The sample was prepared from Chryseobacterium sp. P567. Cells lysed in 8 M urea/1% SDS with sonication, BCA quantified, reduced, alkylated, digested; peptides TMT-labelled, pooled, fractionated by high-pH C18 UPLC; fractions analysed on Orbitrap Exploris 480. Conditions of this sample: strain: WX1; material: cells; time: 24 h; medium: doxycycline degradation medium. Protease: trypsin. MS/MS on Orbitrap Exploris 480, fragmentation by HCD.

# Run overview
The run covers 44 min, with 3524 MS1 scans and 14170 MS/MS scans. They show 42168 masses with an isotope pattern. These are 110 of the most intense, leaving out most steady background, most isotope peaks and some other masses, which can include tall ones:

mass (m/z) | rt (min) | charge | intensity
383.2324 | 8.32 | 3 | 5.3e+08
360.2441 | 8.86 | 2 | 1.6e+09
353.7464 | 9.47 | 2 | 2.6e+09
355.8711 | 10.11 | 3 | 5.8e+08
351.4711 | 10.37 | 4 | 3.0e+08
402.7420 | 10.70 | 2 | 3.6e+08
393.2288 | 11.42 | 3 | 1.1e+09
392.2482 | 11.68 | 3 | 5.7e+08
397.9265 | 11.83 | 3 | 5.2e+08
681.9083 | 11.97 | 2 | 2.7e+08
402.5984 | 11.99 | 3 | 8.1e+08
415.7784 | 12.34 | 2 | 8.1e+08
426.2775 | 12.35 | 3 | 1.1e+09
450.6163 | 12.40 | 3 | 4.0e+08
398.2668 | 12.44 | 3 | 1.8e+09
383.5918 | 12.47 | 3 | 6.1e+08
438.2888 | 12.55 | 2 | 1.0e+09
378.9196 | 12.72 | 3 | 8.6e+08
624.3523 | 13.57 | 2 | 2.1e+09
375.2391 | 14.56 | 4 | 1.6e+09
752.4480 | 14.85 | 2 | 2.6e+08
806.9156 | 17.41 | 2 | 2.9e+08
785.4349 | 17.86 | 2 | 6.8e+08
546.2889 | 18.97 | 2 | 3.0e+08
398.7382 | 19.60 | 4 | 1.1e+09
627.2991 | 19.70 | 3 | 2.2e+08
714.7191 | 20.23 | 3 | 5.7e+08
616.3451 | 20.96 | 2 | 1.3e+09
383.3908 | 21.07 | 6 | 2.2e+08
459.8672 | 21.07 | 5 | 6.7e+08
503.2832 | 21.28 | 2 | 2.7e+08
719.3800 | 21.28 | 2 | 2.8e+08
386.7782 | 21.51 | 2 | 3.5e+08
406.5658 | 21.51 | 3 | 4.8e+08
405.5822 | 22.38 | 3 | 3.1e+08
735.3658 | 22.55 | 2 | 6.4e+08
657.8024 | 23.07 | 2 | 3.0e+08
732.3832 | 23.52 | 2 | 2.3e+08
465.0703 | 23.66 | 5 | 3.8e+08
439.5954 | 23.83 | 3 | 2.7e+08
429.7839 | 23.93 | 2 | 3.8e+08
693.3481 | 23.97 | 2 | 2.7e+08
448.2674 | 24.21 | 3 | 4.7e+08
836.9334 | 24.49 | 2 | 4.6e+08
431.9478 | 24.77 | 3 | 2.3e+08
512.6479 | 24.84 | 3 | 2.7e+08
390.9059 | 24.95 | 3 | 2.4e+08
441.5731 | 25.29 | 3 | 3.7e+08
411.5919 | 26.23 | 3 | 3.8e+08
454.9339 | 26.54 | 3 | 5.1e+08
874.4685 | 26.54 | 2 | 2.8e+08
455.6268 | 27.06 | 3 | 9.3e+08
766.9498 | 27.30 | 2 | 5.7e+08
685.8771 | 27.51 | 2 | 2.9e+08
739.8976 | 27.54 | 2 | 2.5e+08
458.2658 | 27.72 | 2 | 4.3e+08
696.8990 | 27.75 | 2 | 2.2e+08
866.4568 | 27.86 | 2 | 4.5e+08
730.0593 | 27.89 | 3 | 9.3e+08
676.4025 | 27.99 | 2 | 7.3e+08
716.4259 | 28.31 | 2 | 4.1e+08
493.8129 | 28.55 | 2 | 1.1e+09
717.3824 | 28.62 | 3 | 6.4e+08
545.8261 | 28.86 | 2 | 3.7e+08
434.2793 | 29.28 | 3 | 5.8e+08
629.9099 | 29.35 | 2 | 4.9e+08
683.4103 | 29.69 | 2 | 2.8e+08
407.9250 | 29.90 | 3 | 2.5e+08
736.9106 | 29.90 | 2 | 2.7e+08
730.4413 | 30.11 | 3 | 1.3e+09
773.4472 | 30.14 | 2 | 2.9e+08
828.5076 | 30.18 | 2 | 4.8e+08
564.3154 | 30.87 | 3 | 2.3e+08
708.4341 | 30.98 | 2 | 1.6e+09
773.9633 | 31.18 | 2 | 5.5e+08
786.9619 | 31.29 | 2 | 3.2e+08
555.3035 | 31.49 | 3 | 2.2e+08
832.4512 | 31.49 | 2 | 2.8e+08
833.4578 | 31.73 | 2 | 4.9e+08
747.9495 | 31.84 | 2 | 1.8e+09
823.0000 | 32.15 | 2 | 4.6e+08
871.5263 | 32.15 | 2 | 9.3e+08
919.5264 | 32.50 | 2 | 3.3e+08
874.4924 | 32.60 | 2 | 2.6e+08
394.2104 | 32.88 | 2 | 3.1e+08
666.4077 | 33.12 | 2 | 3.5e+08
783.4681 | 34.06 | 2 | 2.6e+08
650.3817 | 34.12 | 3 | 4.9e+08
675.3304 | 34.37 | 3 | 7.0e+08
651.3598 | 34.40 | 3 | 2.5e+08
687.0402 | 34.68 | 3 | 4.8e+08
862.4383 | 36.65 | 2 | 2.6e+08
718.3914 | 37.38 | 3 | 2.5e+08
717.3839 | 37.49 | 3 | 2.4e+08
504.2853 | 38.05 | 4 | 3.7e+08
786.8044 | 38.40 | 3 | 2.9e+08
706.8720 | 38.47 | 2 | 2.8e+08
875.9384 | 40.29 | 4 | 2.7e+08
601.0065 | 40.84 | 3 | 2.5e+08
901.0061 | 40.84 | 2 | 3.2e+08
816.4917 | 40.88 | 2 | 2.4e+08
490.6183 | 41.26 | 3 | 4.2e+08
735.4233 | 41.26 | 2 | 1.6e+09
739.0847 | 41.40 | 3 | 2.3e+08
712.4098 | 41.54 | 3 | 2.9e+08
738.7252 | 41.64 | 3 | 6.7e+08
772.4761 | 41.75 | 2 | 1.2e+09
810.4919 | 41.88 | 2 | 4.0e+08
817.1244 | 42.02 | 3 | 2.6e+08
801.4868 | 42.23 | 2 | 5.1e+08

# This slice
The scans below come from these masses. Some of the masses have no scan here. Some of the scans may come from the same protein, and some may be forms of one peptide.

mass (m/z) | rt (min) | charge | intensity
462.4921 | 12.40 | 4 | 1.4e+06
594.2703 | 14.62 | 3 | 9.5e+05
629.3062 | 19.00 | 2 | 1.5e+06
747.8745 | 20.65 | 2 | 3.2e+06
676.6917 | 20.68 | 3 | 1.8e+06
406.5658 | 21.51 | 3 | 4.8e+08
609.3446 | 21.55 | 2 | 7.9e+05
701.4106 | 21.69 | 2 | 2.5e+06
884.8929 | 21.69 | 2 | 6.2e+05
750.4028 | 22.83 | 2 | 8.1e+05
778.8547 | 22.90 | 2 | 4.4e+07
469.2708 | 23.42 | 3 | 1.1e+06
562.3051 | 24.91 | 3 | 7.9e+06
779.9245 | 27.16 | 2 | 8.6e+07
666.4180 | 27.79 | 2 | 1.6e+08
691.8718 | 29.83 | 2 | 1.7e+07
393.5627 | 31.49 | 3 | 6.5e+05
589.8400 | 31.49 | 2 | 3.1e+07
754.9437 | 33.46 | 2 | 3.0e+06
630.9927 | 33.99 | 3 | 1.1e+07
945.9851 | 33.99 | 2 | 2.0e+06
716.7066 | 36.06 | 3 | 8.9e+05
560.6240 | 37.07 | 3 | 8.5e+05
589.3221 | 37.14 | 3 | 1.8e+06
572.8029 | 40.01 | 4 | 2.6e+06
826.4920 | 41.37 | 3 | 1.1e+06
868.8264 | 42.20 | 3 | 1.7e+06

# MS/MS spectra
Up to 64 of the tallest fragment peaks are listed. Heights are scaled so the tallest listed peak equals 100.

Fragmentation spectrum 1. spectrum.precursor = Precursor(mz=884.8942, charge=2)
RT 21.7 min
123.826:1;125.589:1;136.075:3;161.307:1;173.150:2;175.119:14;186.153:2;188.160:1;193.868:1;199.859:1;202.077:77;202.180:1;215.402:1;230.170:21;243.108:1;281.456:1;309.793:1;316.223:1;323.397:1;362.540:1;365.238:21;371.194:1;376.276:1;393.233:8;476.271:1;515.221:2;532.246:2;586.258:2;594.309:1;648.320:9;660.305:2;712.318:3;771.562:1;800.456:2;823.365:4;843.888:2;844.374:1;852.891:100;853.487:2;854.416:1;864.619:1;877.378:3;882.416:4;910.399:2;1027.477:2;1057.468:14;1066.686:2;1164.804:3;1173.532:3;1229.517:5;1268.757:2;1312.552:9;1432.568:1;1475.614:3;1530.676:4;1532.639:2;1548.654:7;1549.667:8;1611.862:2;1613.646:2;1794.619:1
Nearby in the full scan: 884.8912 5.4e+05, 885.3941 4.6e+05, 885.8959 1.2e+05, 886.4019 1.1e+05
Suggested sequence: (+229.16)-YM(+15.99)GDFSYQNQDR
Chance of being right: 99%
Fragment annotation:
| m/z | ion |
|---|---|
| 136.075 | immonium Y |
| 175.119 | y(1) |
| 230.170 | cleaved tag |
| 365.238 | a(1) |
| 393.233 | b(1) |
| 476.271 | b(2)-CH4SO |
| 515.221 | y(4)-NH3 |
| 532.246 | y(4) |
| 648.320 | b(4)-CH4SO |
| 660.305 | y(5) |
| 712.318 | b(4) |
| 823.365 | y(6) |
| 852.891 | precursor-CH4SO 2+ |
| 882.416 | b(6)-CH4SO |
| 910.399 | y(7) |
| 1057.468 | y(8) |
| 1173.532 | b(8)-CH4SO |
| 1229.517 | y(10) |
| 1312.552 | y(11)-CH4SO |
| 1530.676 | b(11)-CH4SO |

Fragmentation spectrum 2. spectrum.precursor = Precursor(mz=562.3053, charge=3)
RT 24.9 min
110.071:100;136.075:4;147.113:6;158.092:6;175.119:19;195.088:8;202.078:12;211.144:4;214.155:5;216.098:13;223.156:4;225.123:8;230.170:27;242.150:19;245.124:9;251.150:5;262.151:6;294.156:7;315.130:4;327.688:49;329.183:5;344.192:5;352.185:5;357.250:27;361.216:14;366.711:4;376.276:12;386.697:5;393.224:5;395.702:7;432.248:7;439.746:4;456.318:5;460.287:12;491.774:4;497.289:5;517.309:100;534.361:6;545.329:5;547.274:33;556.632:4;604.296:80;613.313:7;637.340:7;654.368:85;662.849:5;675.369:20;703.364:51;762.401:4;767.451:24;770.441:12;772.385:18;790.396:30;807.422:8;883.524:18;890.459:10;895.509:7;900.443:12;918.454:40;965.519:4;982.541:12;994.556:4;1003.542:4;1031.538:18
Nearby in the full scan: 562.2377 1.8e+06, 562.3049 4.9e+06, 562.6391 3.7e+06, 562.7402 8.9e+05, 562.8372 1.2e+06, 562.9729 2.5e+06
Suggested sequence: (+229.16)-MAN(+0.98)GVSQLHGVVSR
Chance of being right: 99%
Fragment annotation:
| m/z | ion |
|---|---|
| 110.071 | immonium H |
| 158.092 | y(1)-NH3 |
| 175.119 | y(1) |
| 195.088 | internal HG |
| 214.155 | internal QL-CO |
| 216.098 | internal SQ |
| 223.156 | internal LH-CO |
| 230.170 | cleaved tag |
| 242.150 | internal QL |
| 245.124 | y(2)-NH3 |
| 251.150 | internal LH |
| 262.151 | y(2) |
| 294.156 | internal HGV |
| 327.688 | y(6) 2+ |
| 329.183 | internal SQL |
| 344.192 | y(3)-NH3 |
| 393.224 | internal HGVV |
| 432.248 | b(2) |
| 439.746 | y(8)-NH3 2+ |
| 460.287 | y(4) |
| 491.774 | y(9) 2+ |
| 517.309 | y(5) |
| 547.274 | b(3) |
| 556.632 | precursor-NH3 3+ |
| 604.296 | b(4) |
| 613.313 | b(10) 2+ |
| 637.340 | y(6)-NH3 |
| 654.368 | y(6) |
| 662.849 | b(11) 2+ |
| 675.369 | a(5) |
| 703.364 | b(5) |
| 762.401 | a(6) |
| 767.451 | y(7) |
| 772.385 | b(6)-H2O |
| 790.396 | b(6) |
| 890.459 | a(7) |
| 895.509 | y(8) |
| 900.443 | b(7)-H2O |
| 918.454 | b(7) |
| 965.519 | y(9)-NH3 |
| 982.541 | y(9) |
| 1003.542 | a(8) |
| 1031.538 | b(8) |

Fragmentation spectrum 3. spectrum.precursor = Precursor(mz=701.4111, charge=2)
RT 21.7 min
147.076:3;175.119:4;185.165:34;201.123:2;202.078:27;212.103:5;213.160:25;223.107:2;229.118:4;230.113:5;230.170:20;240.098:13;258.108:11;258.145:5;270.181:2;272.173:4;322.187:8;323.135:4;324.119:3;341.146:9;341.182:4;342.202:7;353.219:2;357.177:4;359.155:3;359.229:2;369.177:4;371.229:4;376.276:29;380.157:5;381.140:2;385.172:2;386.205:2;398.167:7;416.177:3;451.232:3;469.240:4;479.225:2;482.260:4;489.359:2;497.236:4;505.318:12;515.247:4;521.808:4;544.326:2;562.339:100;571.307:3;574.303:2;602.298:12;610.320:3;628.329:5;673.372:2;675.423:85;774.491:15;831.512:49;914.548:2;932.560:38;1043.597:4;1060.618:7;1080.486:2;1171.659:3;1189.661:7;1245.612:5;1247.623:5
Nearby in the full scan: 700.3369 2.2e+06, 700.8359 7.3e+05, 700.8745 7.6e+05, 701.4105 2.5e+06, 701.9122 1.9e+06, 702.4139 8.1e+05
Suggested sequence: LVEQTGVIGEK(+229.16)
Chance of being right: 99%
Fragment annotation:
| m/z | ion |
|---|---|
| 185.165 | a(2) |
| 201.123 | internal VE-CO |
| 212.103 | internal QT-H2O |
| 213.160 | b(2) |
| 229.118 | internal VE |
| 230.113 | internal QT |
| 230.170 | cleaved tag |
| 240.098 | internal EQ-H2O |
| 258.108 | internal EQ |
| 258.145 | internal TGV |
| 270.181 | internal GVI |
| 341.146 | internal EQT-H2O |
| 342.202 | b(3) |
| 357.177 | internal VEQ |
| 359.155 | internal EQT |
| 371.229 | internal TGVI |
| 376.276 | y(1) |
| 386.205 | internal QTGV |
| 416.177 | internal EQTG |
| 505.318 | y(2) |
| 521.808 | y(8)-H2O 2+ |
| 544.326 | y(3)-H2O |
| 562.339 | y(3) |
| 571.307 | b(5) |
| 610.320 | b(6)-H2O |
| 628.329 | b(6) |
| 675.423 | y(4) |
| 774.491 | y(5) |
| 831.512 | y(6) |
| 914.548 | y(7)-H2O |
| 932.560 | y(7) |
| 1043.597 | y(8)-NH3 |
| 1060.618 | y(8) |
| 1171.659 | y(9)-H2O |
| 1189.661 | y(9) |

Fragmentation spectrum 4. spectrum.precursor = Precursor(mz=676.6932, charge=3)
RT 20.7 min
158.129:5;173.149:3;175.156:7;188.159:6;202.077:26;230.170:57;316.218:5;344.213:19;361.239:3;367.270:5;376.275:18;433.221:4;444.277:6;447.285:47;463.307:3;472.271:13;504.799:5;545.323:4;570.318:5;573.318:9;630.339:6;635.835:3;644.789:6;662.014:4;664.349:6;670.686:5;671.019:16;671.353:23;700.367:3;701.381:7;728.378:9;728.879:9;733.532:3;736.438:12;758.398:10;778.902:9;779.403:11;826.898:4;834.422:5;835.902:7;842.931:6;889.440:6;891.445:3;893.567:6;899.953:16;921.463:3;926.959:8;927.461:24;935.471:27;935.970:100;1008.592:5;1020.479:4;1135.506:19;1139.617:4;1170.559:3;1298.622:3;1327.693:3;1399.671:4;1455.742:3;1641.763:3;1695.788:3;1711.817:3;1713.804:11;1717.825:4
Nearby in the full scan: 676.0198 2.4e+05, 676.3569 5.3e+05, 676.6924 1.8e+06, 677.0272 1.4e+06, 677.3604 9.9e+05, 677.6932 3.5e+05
Suggested sequence: (+229.16)-NQTGAGMMDC(+57.02)K(+229.16)K(+229.16)
Chance of being right: 99%
Fragment annotation:
| m/z | ion |
|---|---|
| 230.170 | cleaved tag |
| 316.218 | a(1) |
| 344.213 | b(1) |
| 367.270 | y(2) 2+ |
| 376.275 | y(1) |
| 444.277 | a(2) |
| 447.285 | y(3) 2+ |
| 472.271 | b(2) |
| 504.799 | y(4) 2+ |
| 545.323 | a(3) |
| 570.318 | y(5) 2+ |
| 573.318 | b(3) |
| 630.339 | b(4) |
| 635.835 | y(6) 2+ |
| 664.349 | y(7) 2+ |
| 670.686 | precursor-H2O 3+ |
| 671.019 | precursor-NH3 3+ |
| 671.353 | precursor-NH3 3+ isotope |
| 701.381 | b(5) |
| 728.378 | y(9) 2+ |
| 728.879 | y(9) 2+ isotope |
| 733.532 | y(2) |
| 758.398 | b(6) |
| 778.902 | y(10) 2+ |
| 779.403 | y(10) 2+ isotope |
| 826.898 | b(11) 2+ |
| 834.422 | y(11)-NH3 2+ |
| 842.931 | y(11) 2+ |
| 889.440 | b(7) |
| 893.567 | y(3) |
| 1008.592 | y(4) |
| 1020.479 | b(8) |
| 1135.506 | b(9) |
| 1327.693 | y(7) |
| 1455.742 | y(9) |

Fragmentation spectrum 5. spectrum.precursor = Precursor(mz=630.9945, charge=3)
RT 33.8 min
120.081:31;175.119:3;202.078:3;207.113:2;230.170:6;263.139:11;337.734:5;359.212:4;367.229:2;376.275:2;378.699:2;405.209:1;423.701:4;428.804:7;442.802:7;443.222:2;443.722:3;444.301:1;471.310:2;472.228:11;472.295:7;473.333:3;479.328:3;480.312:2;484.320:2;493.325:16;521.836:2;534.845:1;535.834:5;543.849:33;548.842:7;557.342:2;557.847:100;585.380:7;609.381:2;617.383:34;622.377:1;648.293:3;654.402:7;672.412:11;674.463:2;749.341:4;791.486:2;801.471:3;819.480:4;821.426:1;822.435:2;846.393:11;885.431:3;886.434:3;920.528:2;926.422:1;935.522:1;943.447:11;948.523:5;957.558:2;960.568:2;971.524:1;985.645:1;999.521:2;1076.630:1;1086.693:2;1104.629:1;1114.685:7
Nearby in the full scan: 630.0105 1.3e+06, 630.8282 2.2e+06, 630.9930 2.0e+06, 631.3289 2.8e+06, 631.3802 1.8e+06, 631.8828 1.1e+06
Suggested sequence: (+229.16)-ELISFEPPTNETER
Chance of being right: 99%
Fragment annotation:
| m/z | ion |
|---|---|
| 120.081 | immonium F |
| 175.119 | y(1) |
| 230.170 | cleaved tag |
| 359.212 | b(1) |
| 405.209 | y(3) |
| 423.701 | y(7) 2+ |
| 444.301 | a(2) |
| 472.228 | y(8) 2+ |
| 472.295 | b(2) |
| 585.380 | b(3) |
| 648.293 | y(5) |
| 654.402 | b(4)-H2O |
| 672.412 | b(4) |
| 749.341 | y(6) |
| 791.486 | a(5) |
| 801.471 | b(5)-H2O |
| 819.480 | b(5) |
| 846.393 | y(7) |
| 920.528 | a(6) |
| 926.422 | y(8)-NH3 |
| 943.447 | y(8) |
| 948.523 | b(6) |

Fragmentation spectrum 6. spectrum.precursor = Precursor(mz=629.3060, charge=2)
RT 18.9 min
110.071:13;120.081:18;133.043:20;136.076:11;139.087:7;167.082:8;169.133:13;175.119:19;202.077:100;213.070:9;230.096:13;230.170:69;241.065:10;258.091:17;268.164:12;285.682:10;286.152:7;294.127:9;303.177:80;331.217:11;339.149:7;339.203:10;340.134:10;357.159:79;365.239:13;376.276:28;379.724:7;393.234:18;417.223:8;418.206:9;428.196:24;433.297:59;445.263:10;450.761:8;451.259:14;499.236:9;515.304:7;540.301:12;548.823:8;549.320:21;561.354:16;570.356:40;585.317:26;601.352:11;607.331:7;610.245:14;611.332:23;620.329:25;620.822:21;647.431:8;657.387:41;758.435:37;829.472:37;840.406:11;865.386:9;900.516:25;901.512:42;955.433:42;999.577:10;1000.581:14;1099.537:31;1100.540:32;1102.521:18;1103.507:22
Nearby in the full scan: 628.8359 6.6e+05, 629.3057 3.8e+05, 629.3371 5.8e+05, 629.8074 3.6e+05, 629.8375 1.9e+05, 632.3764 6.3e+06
Suggested sequence: (+229.16)-YFGQDN(+0.98)QR
Chance of being right: 99%
Fragment annotation:
| m/z | ion |
|---|---|
| 120.081 | immonium F |
| 136.076 | immonium Y |
| 175.119 | y(1) |
| 230.170 | cleaved tag |
| 286.152 | y(2)-NH3 |
| 303.177 | y(2) |
| 365.239 | a(1) |
| 393.234 | b(1) |
| 418.206 | y(3) |
| 540.301 | b(2) |
| 840.406 | b(5) |
| 865.386 | y(7) |
| 955.433 | b(6) |

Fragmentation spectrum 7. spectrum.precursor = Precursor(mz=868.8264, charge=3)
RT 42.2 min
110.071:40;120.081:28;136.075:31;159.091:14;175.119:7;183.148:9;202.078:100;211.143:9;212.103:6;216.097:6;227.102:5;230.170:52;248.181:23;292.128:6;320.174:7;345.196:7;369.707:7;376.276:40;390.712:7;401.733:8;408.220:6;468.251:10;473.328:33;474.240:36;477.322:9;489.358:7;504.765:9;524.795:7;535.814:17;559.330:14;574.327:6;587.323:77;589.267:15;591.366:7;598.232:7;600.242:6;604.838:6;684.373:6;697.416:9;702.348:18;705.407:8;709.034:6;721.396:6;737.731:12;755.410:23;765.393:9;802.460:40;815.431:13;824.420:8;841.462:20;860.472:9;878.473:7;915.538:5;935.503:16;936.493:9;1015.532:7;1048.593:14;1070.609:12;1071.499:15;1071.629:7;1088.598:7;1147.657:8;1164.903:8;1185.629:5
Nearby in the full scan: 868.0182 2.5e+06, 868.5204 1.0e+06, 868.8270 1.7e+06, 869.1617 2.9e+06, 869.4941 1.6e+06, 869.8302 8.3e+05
Suggested sequence: (+229.16)-AAETYIGLVETGVGVIPGGGGTK(+229.16)
Chance of being right: 99%
Fragment annotation:
| m/z | ion |
|---|---|
| 136.075 | immonium Y |
| 212.103 | internal PGG |
| 216.097 | internal GGT |
| 230.170 | cleaved tag |
| 376.276 | y(1) |
| 401.733 | y(7) 2+ |
| 477.322 | y(2) |
| 591.366 | y(4) |
| 705.407 | y(6) |
| 765.393 | b(5) |
| 802.460 | y(7) |
| 860.472 | b(6)-H2O |
| 878.473 | b(6) |
| 915.538 | y(8) |
| 935.503 | b(7) |
| 1048.593 | b(8) |
| 1071.629 | y(10) |
| 1147.657 | b(9) |

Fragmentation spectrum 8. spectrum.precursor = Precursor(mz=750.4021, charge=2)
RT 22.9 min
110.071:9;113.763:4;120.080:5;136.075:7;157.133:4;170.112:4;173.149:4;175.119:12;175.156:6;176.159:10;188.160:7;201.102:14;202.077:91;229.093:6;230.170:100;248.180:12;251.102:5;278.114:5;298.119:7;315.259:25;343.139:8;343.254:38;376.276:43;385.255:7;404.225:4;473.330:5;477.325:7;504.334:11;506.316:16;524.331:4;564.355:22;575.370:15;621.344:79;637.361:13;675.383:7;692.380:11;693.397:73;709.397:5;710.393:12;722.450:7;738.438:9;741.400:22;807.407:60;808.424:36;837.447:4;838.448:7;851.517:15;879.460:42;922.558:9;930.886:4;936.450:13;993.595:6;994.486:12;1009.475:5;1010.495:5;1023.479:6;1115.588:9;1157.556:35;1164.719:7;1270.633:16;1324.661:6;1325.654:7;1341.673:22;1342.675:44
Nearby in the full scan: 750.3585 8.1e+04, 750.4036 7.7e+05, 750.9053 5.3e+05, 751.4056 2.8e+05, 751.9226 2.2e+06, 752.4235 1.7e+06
Suggested sequence: (+229.16)-LYDAN(+0.98)ESTK(+229.16)
Chance of being right: 99%
Fragment annotation:
| m/z | ion |
|---|---|
| 136.075 | immonium Y |
| 230.170 | cleaved tag |
| 315.259 | a(1) |
| 343.254 | b(1) |
| 376.276 | y(1) |
| 477.325 | y(2) |
| 506.316 | b(2) |
| 564.355 | y(3) |
| 621.344 | b(3) |
| 675.383 | y(4)-H2O |
| 692.380 | b(4) |
| 693.397 | y(4) |
| 741.400 | precursor-H2O 2+ |
| 807.407 | b(5) |
| 808.424 | y(5) |
| 879.460 | y(6) |
| 936.450 | b(6) |
| 994.486 | y(7) |
| 1023.479 | b(7) |
| 1157.556 | y(8) |

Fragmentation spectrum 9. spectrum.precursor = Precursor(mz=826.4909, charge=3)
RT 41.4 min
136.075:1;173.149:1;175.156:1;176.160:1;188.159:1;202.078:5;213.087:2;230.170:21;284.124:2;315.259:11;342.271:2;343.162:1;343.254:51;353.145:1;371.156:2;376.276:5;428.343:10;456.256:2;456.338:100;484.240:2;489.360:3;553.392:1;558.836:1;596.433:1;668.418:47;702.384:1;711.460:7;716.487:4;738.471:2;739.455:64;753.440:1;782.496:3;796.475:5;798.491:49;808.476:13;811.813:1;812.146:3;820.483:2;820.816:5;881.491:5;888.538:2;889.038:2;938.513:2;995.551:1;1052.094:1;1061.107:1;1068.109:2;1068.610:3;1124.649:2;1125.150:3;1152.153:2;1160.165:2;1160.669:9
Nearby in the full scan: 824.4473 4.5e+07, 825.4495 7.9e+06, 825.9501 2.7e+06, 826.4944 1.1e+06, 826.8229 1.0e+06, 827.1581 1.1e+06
Suggested sequence: (+229.16)-LTEEGK(+229.16)PANIIDNILK(+229.16) + a sodium ion in place of a proton (+21.982 Da) (site open)
Chance of being right: 40%
Other candidates: none of these [60%]
Fragment annotation:
| m/z | ion |
|---|---|
| 230.170 | cleaved tag |
| 315.259 | a(1) |
| 343.254 | b(1) |
| 376.276 | y(1) |
| 489.360 | y(2) |
| 558.836 | b(6) 2+ |
| 702.384 | b(4) |
| 716.487 | y(4) |
| 820.483 | precursor-H2O 3+ |
| 820.816 | precursor-NH3 3+ |
| 881.491 | b(12) 2+ |
| 888.538 | y(12) 2+ |
| 889.038 | y(12) 2+ isotope |
| 938.513 | b(13) 2+ |
| 1068.109 | y(15) 2+ |
| 1068.610 | y(15) 2+ isotope |

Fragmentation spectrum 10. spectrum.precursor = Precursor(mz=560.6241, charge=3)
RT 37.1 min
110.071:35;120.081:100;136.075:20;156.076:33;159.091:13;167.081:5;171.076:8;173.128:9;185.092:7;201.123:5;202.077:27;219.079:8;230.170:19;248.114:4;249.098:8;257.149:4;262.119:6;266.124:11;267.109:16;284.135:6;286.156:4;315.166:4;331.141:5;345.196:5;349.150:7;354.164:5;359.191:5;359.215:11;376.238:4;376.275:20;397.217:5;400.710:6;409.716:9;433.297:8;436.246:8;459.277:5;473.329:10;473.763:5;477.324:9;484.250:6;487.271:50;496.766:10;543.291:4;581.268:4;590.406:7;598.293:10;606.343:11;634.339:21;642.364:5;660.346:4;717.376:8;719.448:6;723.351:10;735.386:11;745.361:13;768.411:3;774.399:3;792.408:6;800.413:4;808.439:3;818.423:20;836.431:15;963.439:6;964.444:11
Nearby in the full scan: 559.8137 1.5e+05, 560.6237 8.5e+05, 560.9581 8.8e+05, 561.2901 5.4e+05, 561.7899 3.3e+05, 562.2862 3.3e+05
Suggested sequence: (+229.16)-EQFTTVFNSLQH
Chance of being right: 99%
Fragment annotation:
| m/z | ion |
|---|---|
| 110.071 | immonium H |
| 120.081 | immonium F |
| 156.076 | y(1) |
| 173.128 | internal TV-CO |
| 201.123 | internal TV |
| 230.170 | cleaved tag |
| 262.119 | internal FN |
| 266.124 | y(2)-H2O |
| 267.109 | y(2)-NH3 |
| 284.135 | y(2) |
| 315.166 | internal NSL |
| 331.141 | internal FNS-H2O |
| 349.150 | internal FNS |
| 359.215 | b(1) |
| 397.217 | y(3) |
| 459.277 | a(2) |
| 484.250 | y(4) |
| 487.271 | b(2) |
| 581.268 | y(5)-NH3 |
| 598.293 | y(5) |
| 606.343 | a(3) |
| 634.339 | b(3) |
| 717.376 | b(4)-H2O |
| 735.386 | b(4) |
| 745.361 | y(6) |
| 808.439 | a(5) |
| 818.423 | b(5)-H2O |
| 836.431 | b(5) |

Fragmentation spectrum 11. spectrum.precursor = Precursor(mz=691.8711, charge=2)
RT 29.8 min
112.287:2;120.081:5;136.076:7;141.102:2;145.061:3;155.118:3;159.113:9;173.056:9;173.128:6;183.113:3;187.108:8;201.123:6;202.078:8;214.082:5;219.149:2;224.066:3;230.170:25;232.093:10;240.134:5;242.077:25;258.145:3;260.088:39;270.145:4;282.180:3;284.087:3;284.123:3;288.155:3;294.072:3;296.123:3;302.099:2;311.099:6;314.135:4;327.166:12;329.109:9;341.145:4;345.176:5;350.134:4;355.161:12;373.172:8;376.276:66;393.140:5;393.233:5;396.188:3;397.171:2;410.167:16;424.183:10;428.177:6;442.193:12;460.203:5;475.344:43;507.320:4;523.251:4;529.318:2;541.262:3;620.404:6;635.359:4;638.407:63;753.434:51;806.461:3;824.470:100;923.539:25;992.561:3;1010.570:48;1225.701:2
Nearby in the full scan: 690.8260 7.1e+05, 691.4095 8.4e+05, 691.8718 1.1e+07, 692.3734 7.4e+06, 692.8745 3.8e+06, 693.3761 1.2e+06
Suggested sequence: DGSISVADYVK(+229.16)
Chance of being right: 99%
Fragment annotation:
| m/z | ion |
|---|---|
| 136.076 | immonium Y |
| 145.061 | a(2) |
| 159.113 | internal SV-CO |
| 173.056 | b(2) |
| 173.128 | internal SI-CO |
| 183.113 | internal SI-H2O |
| 187.108 | internal SV |
| 201.123 | internal SI |
| 230.170 | cleaved tag |
| 232.093 | a(3) |
| 240.134 | internal GSI-H2O |
| 242.077 | b(3)-H2O |
| 258.145 | internal GSI |
| 260.088 | b(3) |
| 270.145 | internal SIS-H2O |
| 288.155 | internal SIS |
| 345.176 | a(4) |
| 350.134 | internal ADY |
| 355.161 | b(4)-H2O |
| 373.172 | b(4) |
| 376.276 | y(1) |
| 442.193 | b(5)-H2O |
| 460.203 | b(5) |
| 475.344 | y(2) |
| 541.262 | b(6)-H2O |
| 638.407 | y(3) |
| 753.434 | y(4) |
| 806.461 | y(5)-H2O |
| 824.470 | y(5) |
| 923.539 | y(6) |
| 992.561 | y(7)-H2O |
| 1010.570 | y(7) |

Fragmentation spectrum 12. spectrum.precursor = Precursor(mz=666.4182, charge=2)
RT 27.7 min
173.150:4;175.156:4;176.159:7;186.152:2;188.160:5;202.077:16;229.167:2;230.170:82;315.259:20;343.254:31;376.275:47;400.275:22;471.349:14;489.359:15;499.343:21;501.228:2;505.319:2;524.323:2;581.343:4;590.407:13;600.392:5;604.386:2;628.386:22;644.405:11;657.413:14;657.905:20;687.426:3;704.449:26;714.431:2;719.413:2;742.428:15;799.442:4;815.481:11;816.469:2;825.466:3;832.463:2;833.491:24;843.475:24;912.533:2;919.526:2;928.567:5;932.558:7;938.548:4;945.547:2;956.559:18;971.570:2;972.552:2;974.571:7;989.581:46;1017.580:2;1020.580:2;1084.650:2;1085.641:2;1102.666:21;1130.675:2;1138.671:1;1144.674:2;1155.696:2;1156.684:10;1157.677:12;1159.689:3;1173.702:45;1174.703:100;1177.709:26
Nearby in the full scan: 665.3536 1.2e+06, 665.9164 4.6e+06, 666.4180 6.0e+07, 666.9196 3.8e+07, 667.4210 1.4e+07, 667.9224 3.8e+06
Suggested sequence: (+229.16)-LGVENTIK(+229.16)
Chance of being right: 99%
Fragment annotation:
| m/z | ion |
|---|---|
| 230.170 | cleaved tag |
| 315.259 | a(1) |
| 343.254 | b(1) |
| 376.275 | y(1) |
| 400.275 | b(2) |
| 471.349 | a(3) |
| 489.359 | y(2) |
| 499.343 | b(3) |
| 590.407 | y(3) |
| 600.392 | a(4) |
| 628.386 | b(4) |
| 657.413 | precursor-H2O 2+ |
| 657.905 | precursor-NH3 2+ |
| 687.426 | y(4)-NH3 |
| 704.449 | y(4) |
| 714.431 | a(5) |
| 742.428 | b(5) |
| 815.481 | y(5)-H2O |
| 816.469 | y(5)-NH3 |
| 825.466 | b(6)-H2O |
| 833.491 | y(5) |
| 843.475 | b(6) |
| 928.567 | a(7) |
| 932.558 | y(6) |
| 938.548 | b(7)-H2O |
| 956.559 | b(7) |
| 971.570 | y(7)-H2O |
| 972.552 | y(7)-NH3 |
| 989.581 | y(7) |

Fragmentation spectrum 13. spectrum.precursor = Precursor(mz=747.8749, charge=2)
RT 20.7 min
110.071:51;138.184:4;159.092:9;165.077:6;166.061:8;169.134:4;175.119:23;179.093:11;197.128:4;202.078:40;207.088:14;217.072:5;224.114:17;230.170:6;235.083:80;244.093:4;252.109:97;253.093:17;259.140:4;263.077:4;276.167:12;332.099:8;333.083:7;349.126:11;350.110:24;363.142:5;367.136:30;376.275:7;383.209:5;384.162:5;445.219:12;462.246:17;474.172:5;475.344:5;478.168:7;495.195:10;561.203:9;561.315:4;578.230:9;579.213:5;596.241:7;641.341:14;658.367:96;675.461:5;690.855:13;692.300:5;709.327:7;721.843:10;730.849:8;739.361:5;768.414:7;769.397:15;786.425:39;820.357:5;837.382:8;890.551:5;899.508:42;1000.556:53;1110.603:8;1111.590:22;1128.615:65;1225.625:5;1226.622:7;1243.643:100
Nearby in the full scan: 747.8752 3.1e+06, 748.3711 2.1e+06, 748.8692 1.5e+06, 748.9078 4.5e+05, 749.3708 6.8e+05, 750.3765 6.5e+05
Suggested sequence: NHDQTLQPVWTR
Chance of being right: 99%
Fragment annotation:
| m/z | ion |
|---|---|
| 110.071 | immonium H |
| 159.092 | immonium W |
| 169.134 | internal PV-CO |
| 175.119 | y(1) |
| 197.128 | internal PV |
| 224.114 | a(2) |
| 235.083 | b(2)-NH3 |
| 244.093 | internal DQ |
| 252.109 | b(2) |
| 253.093 | internal HD |
| 259.140 | y(2)-NH3 |
| 276.167 | y(2) |
| 349.126 | b(3)-H2O |
| 350.110 | b(3)-NH3 |
| 367.136 | b(3) |
| 383.209 | internal PVW |
| 445.219 | y(3)-NH3 |
| 462.246 | y(3) |
| 478.168 | b(4)-NH3 |
| 495.195 | b(4) |
| 561.315 | y(4) |
| 578.230 | b(5)-H2O |
| 579.213 | b(5)-NH3 |
| 596.241 | b(5) |
| 641.341 | y(5)-NH3 |
| 658.367 | y(5) |
| 690.855 | y(11) 2+ |
| 692.300 | b(6)-NH3 |
| 709.327 | b(6) |
| 739.361 | precursor-NH3 2+ |
| 768.414 | y(6)-H2O |
| 769.397 | y(6)-NH3 |
| 786.425 | y(6) |
| 820.357 | b(7)-NH3 |
| 837.382 | b(7) |
| 899.508 | y(7) |
| 1000.556 | y(8) |
| 1110.603 | y(9)-H2O |
| 1111.590 | y(9)-NH3 |
| 1128.615 | y(9) |
| 1225.625 | y(10)-H2O |
| 1226.622 | y(10)-NH3 |
| 1243.643 | y(10) |

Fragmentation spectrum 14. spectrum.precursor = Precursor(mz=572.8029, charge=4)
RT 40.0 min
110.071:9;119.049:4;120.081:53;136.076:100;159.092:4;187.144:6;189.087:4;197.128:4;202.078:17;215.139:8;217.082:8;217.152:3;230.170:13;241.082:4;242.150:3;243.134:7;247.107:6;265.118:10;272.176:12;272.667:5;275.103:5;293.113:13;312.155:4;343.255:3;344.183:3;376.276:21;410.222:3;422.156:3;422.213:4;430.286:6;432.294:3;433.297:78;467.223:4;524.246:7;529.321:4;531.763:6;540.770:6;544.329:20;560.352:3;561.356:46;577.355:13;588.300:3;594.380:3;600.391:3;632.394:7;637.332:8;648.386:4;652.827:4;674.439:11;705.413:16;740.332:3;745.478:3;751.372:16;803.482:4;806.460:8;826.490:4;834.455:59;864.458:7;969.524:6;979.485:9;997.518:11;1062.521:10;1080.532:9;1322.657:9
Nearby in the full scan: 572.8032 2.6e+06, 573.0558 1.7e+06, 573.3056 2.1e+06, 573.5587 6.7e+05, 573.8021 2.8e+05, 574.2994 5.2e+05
Suggested sequence: SEIHGLNLDTLEYELQGK(+229.16)
Chance of being right: 99%
Fragment annotation:
| m/z | ion |
|---|---|
| 110.071 | immonium H |
| 136.076 | immonium Y |
| 187.144 | internal TL-CO |
| 189.087 | a(2) |
| 197.128 | internal TL-H2O |
| 215.139 | internal TL |
| 217.082 | b(2) |
| 217.152 | y(2) 2+ |
| 230.170 | cleaved tag |
| 242.150 | internal LQ |
| 243.134 | internal EI |
| 265.118 | internal EY-CO |
| 272.667 | y(3)-NH3 2+ |
| 275.103 | internal EY-H2O |
| 293.113 | internal EY |
| 312.155 | b(3)-H2O |
| 344.183 | internal TLE |
| 376.276 | y(1) |
| 422.156 | internal EYE |
| 422.213 | internal HGLN |
| 433.297 | y(2) |
| 467.223 | b(4) |
| 524.246 | b(5) |
| 531.763 | b(10)-H2O 2+ |
| 540.770 | b(10) 2+ |
| 544.329 | y(3)-NH3 |
| 561.356 | y(3) |
| 637.332 | b(6) |
| 652.827 | b(12)-H2O 2+ |
| 674.439 | y(4) |
| 751.372 | b(7) |
| 803.482 | y(5) |
| 864.458 | b(8) |
| 979.485 | b(9) |
| 1062.521 | b(10)-H2O |
| 1080.532 | b(10) |
| 1322.657 | b(12) |

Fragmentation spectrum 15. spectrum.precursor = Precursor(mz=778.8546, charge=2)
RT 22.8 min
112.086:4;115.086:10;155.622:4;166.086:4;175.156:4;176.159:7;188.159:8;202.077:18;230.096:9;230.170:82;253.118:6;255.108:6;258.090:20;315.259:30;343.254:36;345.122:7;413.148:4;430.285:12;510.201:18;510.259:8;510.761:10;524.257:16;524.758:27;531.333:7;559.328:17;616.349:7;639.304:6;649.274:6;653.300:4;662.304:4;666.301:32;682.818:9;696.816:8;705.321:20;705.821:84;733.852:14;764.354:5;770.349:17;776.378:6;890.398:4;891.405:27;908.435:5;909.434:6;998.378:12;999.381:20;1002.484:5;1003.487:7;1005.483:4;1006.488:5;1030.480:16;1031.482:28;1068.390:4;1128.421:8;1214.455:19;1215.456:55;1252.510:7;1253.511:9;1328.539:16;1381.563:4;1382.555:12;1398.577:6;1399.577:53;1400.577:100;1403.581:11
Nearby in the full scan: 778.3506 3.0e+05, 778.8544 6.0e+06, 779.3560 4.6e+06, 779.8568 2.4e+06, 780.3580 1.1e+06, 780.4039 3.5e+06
Suggested sequence: (+229.16)-ISEGC(+57.02)DRPC(+57.02)SF
Chance of being right: 99%
Fragment annotation:
| m/z | ion |
|---|---|
| 112.086 | immonium R-NH3 |
| 166.086 | y(1) |
| 230.170 | cleaved tag |
| 253.118 | y(2) |
| 315.259 | a(1) |
| 343.254 | b(1) |
| 345.122 | internal PC(+57.02)S |
| 413.148 | y(3) |
| 430.285 | b(2) |
| 510.201 | y(4) |
| 524.257 | b(7) 2+ |
| 531.333 | a(3) |
| 559.328 | b(3) |
| 616.349 | b(4) |
| 649.274 | y(5)-NH3 |
| 666.301 | y(5) |
| 776.378 | b(5) |
| 891.405 | b(6) |
| 998.378 | y(8) |
| 1030.480 | b(7)-NH3 |
| 1214.455 | y(10) |

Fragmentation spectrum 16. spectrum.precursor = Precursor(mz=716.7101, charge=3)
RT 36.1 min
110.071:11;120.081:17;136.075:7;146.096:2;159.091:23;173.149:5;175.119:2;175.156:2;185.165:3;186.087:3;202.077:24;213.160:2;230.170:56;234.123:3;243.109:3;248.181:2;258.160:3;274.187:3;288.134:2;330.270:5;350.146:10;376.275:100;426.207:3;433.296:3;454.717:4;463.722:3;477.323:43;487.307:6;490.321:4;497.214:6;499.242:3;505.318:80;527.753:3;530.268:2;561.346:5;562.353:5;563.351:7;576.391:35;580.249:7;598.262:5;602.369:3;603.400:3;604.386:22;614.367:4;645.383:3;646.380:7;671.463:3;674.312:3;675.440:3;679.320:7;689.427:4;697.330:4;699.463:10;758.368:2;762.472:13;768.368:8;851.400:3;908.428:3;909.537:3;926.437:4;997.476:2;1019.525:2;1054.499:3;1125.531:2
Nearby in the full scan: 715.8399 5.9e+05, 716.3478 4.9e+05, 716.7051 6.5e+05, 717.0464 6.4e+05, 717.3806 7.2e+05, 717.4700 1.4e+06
Suggested sequence: no peptide assigned

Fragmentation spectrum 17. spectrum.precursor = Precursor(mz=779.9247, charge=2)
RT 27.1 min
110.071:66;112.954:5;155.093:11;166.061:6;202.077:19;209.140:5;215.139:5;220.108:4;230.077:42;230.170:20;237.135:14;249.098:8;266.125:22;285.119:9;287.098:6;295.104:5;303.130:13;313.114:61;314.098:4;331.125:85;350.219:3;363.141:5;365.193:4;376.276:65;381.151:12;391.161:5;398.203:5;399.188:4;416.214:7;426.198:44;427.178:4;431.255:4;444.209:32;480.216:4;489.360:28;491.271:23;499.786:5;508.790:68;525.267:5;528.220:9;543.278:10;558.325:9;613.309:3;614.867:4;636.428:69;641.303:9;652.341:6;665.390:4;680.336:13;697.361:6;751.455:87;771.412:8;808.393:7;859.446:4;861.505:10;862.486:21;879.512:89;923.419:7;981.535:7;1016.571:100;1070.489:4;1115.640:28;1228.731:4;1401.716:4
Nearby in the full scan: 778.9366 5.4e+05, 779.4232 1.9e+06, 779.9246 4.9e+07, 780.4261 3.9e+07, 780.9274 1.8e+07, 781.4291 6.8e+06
Suggested sequence: DNTLVHQDFIK(+229.16)
Chance of being right: 99%
Fragment annotation:
| m/z | ion |
|---|---|
| 110.071 | immonium H |
| 209.140 | internal VH-CO |
| 215.139 | internal TL |
| 230.077 | b(2) |
| 230.170 | cleaved tag |
| 237.135 | internal VH |
| 266.125 | internal HQ |
| 303.130 | a(3) |
| 313.114 | b(3)-H2O |
| 314.098 | b(3)-NH3 |
| 331.125 | b(3) |
| 350.219 | internal LVH |
| 365.193 | internal VHQ |
| 376.276 | y(1) |
| 381.151 | internal HQD |
| 391.161 | internal QDF |
| 416.214 | a(4) |
| 426.198 | b(4)-H2O |
| 427.178 | b(4)-NH3 |
| 431.255 | y(5)-H2O 2+ |
| 444.209 | b(4) |
| 489.360 | y(2) |
| 499.786 | y(6)-H2O 2+ |
| 508.790 | y(6) 2+ |
| 525.267 | b(5)-H2O |
| 528.220 | internal HQDF |
| 543.278 | b(5) |
| 558.325 | y(7) 2+ |
| 614.867 | y(8) 2+ |
| 636.428 | y(3) |
| 652.341 | a(6) |
| 665.390 | y(9) 2+ |
| 680.336 | b(6) |
| 751.455 | y(4) |
| 771.412 | precursor-NH3 2+ |
| 808.393 | b(7) |
| 861.505 | y(5)-H2O |
| 862.486 | y(5)-NH3 |
| 879.512 | y(5) |
| 923.419 | b(8) |
| 1016.571 | y(6) |
| 1070.489 | b(9) |
| 1115.640 | y(7) |
| 1228.731 | y(8) |

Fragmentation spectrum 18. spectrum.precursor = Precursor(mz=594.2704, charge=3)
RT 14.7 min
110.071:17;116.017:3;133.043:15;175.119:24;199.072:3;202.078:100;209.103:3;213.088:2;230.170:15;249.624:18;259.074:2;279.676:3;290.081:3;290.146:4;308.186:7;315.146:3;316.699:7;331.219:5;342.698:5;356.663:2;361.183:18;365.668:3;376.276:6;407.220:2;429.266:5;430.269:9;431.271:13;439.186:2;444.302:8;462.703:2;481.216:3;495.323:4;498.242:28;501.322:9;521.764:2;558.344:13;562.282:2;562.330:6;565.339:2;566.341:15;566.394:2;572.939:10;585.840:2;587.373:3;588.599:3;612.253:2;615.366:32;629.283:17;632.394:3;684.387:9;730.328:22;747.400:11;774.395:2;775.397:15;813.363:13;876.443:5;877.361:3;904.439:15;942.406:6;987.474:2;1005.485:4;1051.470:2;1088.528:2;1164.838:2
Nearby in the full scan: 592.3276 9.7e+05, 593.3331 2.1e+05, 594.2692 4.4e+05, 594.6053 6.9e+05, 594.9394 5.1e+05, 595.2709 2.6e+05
Suggested sequence: (+229.16)-TLGGGC(+57.02)EM(+15.99)TMHADR
Chance of being right: 99%
Fragment annotation:
| m/z | ion |
|---|---|
| 110.071 | immonium H |
| 133.043 | immonium C(cam) |
| 175.119 | y(1) |
| 209.103 | internal HA |
| 230.170 | cleaved tag |
| 249.624 | y(4) 2+ |
| 290.081 | internal C(+57.02)E |
| 290.146 | y(2) |
| 315.146 | y(5) 2+ |
| 331.219 | b(1) |
| 356.663 | y(6)-H2O 2+ |
| 361.183 | y(3) |
| 365.668 | y(6) 2+ |
| 439.186 | y(7) 2+ |
| 444.302 | b(2) |
| 481.216 | y(4)-NH3 |
| 498.242 | y(4) |
| 501.322 | b(3) |
| 558.344 | b(4) |
| 572.939 | precursor-CH4SO 3+ |
| 587.373 | a(5) |
| 588.599 | precursor-NH3 3+ |
| 612.253 | y(5)-NH3 |
| 615.366 | b(5) |
| 629.283 | y(5) |
| 730.328 | y(6) |
| 747.400 | a(6) |
| 775.397 | b(6) |
| 813.363 | y(7)-CH4SO |
| 876.443 | a(7) |
| 877.361 | y(7) |
| 904.439 | b(7) |
| 942.406 | y(8)-CH4SO |
| 987.474 | b(8)-CH4SO |
| 1051.470 | b(8) |
| 1088.528 | b(9)-CH4SO |

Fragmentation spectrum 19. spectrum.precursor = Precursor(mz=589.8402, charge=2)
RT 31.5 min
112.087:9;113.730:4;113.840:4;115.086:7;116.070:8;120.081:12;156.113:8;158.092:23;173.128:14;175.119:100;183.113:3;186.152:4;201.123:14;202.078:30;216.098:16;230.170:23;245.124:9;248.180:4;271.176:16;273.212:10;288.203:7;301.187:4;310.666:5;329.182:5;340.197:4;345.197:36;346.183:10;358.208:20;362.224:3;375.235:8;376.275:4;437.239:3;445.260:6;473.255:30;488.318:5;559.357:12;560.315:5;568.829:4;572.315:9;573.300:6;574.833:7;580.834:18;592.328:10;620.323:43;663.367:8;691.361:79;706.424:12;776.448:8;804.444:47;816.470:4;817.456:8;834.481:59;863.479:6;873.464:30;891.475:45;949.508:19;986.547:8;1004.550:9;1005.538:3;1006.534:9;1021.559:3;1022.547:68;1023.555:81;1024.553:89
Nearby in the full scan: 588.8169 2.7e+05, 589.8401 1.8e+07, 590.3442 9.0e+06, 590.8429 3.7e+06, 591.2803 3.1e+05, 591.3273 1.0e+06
Suggested sequence: (+229.16)-DQFALSLR
Chance of being right: 99%
Fragment annotation:
| m/z | ion |
|---|---|
| 112.087 | immonium R-NH3 |
| 120.081 | immonium F |
| 158.092 | y(1)-NH3 |
| 173.128 | internal LS-CO |
| 175.119 | y(1) |
| 183.113 | internal LS-H2O |
| 201.123 | internal LS |
| 230.170 | cleaved tag |
| 271.176 | y(2)-NH3 |
| 288.203 | y(2) |
| 345.197 | b(1) |
| 358.208 | y(3)-NH3 |
| 375.235 | y(3) |
| 445.260 | a(2) |
| 473.255 | b(2) |
| 488.318 | y(4) |
| 559.357 | y(5) |
| 580.834 | precursor-H2O 2+ |
| 592.328 | a(3) |
| 620.323 | b(3) |
| 663.367 | a(4) |
| 691.361 | b(4) |
| 706.424 | y(6) |
| 776.448 | a(5) |
| 804.444 | b(5) |
| 816.470 | y(7)-H2O |
| 817.456 | y(7)-NH3 |
| 834.481 | y(7) |
| 863.479 | a(6) |
| 873.464 | b(6)-H2O |
| 891.475 | b(6) |
| 986.547 | b(7)-H2O |

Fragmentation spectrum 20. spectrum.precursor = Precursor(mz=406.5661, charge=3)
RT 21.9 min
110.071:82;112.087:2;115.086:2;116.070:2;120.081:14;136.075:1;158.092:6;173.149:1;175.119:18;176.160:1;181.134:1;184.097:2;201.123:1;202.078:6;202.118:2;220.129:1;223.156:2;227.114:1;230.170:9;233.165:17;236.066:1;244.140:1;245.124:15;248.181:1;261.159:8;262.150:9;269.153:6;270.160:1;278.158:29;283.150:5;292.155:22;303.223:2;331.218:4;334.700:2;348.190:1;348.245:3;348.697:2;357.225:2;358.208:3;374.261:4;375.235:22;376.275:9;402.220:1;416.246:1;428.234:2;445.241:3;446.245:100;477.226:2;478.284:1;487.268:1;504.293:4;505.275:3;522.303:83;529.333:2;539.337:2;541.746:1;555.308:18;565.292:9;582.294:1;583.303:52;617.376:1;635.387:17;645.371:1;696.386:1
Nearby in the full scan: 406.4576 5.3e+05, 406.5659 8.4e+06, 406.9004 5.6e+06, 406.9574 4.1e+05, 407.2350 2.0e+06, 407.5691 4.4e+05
Suggested sequence: (+229.16)-TDHIFISR
Chance of being right: 98%
Fragment annotation:
| m/z | ion |
|---|---|
| 110.071 | immonium H |
| 112.087 | immonium R-NH3 |
| 120.081 | immonium F |
| 158.092 | y(1)-NH3 |
| 175.119 | y(1) |
| 201.123 | internal IS |
| 230.170 | cleaved tag |
| 233.165 | internal IF-CO |
| 244.140 | y(2)-H2O |
| 245.124 | y(2)-NH3 |
| 261.159 | internal IF |
| 262.150 | y(2) |
| 283.150 | b(3)-H2O 2+ |
| 292.155 | b(3) 2+ |
| 303.223 | a(1) |
| 331.218 | b(1) |
| 348.190 | internal FIS |
| 348.697 | b(4) 2+ |
| 357.225 | y(3)-H2O |
| 358.208 | y(3)-NH3 |
| 375.235 | y(3) |
| 428.234 | b(2)-H2O |
| 446.245 | b(2) |
| 504.293 | y(4)-H2O |
| 505.275 | y(4)-NH3 |
| 522.303 | y(4) |
| 555.308 | a(3) |
| 565.292 | b(3)-H2O |
| 583.303 | b(3) |
| 617.376 | y(5)-H2O |
| 635.387 | y(5) |
| 696.386 | b(4) |

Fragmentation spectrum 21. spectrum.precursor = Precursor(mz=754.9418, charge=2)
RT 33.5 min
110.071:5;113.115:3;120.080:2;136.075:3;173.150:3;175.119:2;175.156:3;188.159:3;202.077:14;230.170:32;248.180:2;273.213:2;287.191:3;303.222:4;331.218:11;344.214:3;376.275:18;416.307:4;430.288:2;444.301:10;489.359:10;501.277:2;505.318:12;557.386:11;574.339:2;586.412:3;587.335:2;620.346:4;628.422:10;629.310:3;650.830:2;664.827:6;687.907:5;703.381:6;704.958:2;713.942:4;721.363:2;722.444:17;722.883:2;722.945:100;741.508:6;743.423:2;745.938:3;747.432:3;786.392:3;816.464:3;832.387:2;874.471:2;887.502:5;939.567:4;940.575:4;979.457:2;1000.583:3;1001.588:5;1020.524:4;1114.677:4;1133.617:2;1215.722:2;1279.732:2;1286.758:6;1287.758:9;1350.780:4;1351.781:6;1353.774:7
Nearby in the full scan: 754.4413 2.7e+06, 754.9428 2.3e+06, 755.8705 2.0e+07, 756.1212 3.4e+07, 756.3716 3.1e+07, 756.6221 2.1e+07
Suggested sequence: (+229.16)-TILALM(+15.99)DEK(+229.16) as its M+1 isotope
Chance of being right: 90%
Fragment annotation:
| m/z | ion |
|---|---|
| 230.170 | cleaved tag |
| 303.222 | a(1) |
| 331.218 | b(1) |
| 376.275 | y(1) |
| 416.307 | a(2) |
| 444.301 | b(2) |
| 505.318 | y(2) |
| 557.386 | b(3) |
| 620.346 | y(3) |
| 628.422 | b(4) |
| 703.381 | y(4)-CH4SO |
| 722.444 | precursor-CH4SO 2+ |
| 722.945 | precursor-CH4SO 2+ isotope |
| 741.508 | b(5) |
| 816.464 | y(5)-CH4SO |
| 887.502 | y(6)-CH4SO |
| 939.567 | b(7)-CH4SO |
| 940.575 | b(7)-CH4SO isotope |
| 1000.583 | y(7)-CH4SO |
| 1001.588 | y(7)-CH4SO isotope |

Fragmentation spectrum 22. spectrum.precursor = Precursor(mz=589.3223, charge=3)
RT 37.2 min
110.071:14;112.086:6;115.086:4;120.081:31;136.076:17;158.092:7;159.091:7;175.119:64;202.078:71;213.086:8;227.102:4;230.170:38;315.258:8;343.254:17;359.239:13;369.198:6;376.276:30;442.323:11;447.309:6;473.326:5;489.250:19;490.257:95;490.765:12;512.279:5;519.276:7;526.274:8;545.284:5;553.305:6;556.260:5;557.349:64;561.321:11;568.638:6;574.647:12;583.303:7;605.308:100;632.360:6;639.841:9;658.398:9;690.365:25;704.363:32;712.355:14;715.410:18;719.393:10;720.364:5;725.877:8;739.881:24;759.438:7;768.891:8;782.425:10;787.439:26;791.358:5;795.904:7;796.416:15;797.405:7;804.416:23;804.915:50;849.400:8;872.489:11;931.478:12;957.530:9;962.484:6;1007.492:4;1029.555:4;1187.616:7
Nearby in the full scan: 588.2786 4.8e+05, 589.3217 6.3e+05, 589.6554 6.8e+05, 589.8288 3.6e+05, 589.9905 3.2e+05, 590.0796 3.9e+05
Suggested sequence: (+229.16)-IVDTELELNEAIR plus a sodium ion in place of a proton (+21.982 Da), site not determined
Chance of being right: 90%
Fragment annotation:
| m/z | ion |
|---|---|
| 112.086 | immonium R-NH3 |
| 158.092 | y(1)-NH3 |
| 175.119 | y(1) |
| 230.170 | cleaved tag |
| 315.258 | a(1) |
| 343.254 | b(1) |
| 359.239 | y(3) |
| 442.323 | b(2) |
| 557.349 | b(3) |
| 605.308 | y(10) 2+ |
| 658.398 | b(4) |
| 712.355 | y(12) 2+ |
| 715.410 | y(6) |
| 787.439 | b(5) |
| 849.400 | y(7)-NH3 |
| 962.484 | y(8)-NH3 |

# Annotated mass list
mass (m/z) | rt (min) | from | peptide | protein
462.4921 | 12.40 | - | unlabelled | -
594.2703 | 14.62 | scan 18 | (+229.16)-TLGGGC(+57.02)EM(+15.99)TMHADR | 3-hydroxyacyl-CoA dehydrogenase (A0A0N0ZUM3)
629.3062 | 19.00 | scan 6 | (+229.16)-YFGQDN(+0.98)QR | TonB-dependent receptor (A0A411DLW0)
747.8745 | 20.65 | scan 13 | NHDQTLQPVWTR | glgP
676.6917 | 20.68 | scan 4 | (+229.16)-NQTGAGMMDC(+57.02)K(+229.16)K(+229.16) | tsf
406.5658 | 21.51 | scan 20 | (+229.16)-TDHIFISR | purA
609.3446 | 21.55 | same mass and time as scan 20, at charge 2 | (+229.16)-TDHIFISR | purA
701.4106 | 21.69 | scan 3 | LVEQTGVIGEK(+229.16) | tsf
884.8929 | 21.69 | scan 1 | (+229.16)-YM(+15.99)GDFSYQNQDR | TonB-dependent receptor (A0A411DLW0)
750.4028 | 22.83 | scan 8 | (+229.16)-LYDAN(+0.98)ESTK(+229.16) | glgP
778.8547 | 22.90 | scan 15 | (+229.16)-ISEGC(+57.02)DRPC(+57.02)SF | rimO
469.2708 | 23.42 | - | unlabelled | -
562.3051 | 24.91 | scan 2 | (+229.16)-MAN(+0.98)GVSQLHGVVSR | glgP
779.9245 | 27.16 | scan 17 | DNTLVHQDFIK(+229.16) | tsf
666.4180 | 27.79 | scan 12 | (+229.16)-LGVENTIK(+229.16) | NifU family protein (A0A0N1KRZ3)
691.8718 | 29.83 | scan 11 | DGSISVADYVK(+229.16) | tsf
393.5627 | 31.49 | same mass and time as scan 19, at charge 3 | (+229.16)-DQFALSLR | TonB-dependent receptor (A0A411DLW0)
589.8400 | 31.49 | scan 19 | (+229.16)-DQFALSLR | TonB-dependent receptor (A0A411DLW0)
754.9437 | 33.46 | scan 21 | (+229.16)-TILALM(+15.99)DEK(+229.16) as its M+1 isotope | ribB
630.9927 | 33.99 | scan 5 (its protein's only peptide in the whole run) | (+229.16)-ELISFEPPTNETER | Amino acid adenylation domain-containing protein (A0AAD1DWC7) (rests on one peptide)
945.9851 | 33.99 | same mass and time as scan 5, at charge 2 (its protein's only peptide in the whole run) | (+229.16)-ELISFEPPTNETER | Amino acid adenylation domain-containing protein (A0AAD1DWC7) (rests on one peptide)
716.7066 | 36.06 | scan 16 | unlabelled | -
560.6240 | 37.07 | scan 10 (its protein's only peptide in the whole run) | (+229.16)-EQFTTVFNSLQH | AI-2E family transporter (A0A411DP33) (rests on one peptide)
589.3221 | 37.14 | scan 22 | (+229.16)-IVDTELELNEAIR, carrying a sodium ion in place of a proton (+21.982 Da) at an undetermined site | purA
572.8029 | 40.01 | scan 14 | SEIHGLNLDTLEYELQGK(+229.16) | 3-hydroxyacyl-CoA dehydrogenase (A0A0N0ZUM3)
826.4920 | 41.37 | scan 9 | (+229.16)-LTEEGK(+229.16)PANIIDNILK(+229.16) and a sodium ion in place of a proton (+21.982 Da), position not fixed by the fragments (only a guess) | tsf, if the peptide is right
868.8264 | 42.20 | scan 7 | (+229.16)-AAETYIGLVETGVGVIPGGGGTK(+229.16) | 3-hydroxyacyl-CoA dehydrogenase (A0A0N0ZUM3)

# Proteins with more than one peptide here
- Scans 1, 6 and 19: 3 peptides of TonB-dependent receptor (EU348_08880, A0A411DLW0, Chryseobacterium indologenes). These scans cover residues 226-233, 317-328 and 559-566 of its 701 residues.
- Scans 2, 8 and 13: 3 peptides of Alpha-glucan family phosphorylase (glgP, A0A411DPW3, Chryseobacterium indologenes). These scans cover residues 75-86, 146-154 and 265-278 of its 554 residues.
- Scans 3, 4, 11 and 17: 4 peptides of Elongation factor Ts (tsf, A0A1Z3W582, Chryseobacterium indologenes). These scans cover residues 15-26, 126-136 and 237-258 of its 275 residues. Scan 9 may belong here too.
- Scans 7, 14 and 18: 3 peptides of 3-hydroxyacyl-CoA dehydrogenase (AOB46_11055, A0A0N0ZUM3, Chryseobacterium indologenes). These scans cover residues 317-334, 587-600 and 604-626 of its 797 residues.
- Scans 20 and 22: 2 peptides of Adenylosuccinate synthetase (purA, A0A411DQU9, Chryseobacterium indologenes). These scans cover residues 93-100 and 200-212 of its 428 residues.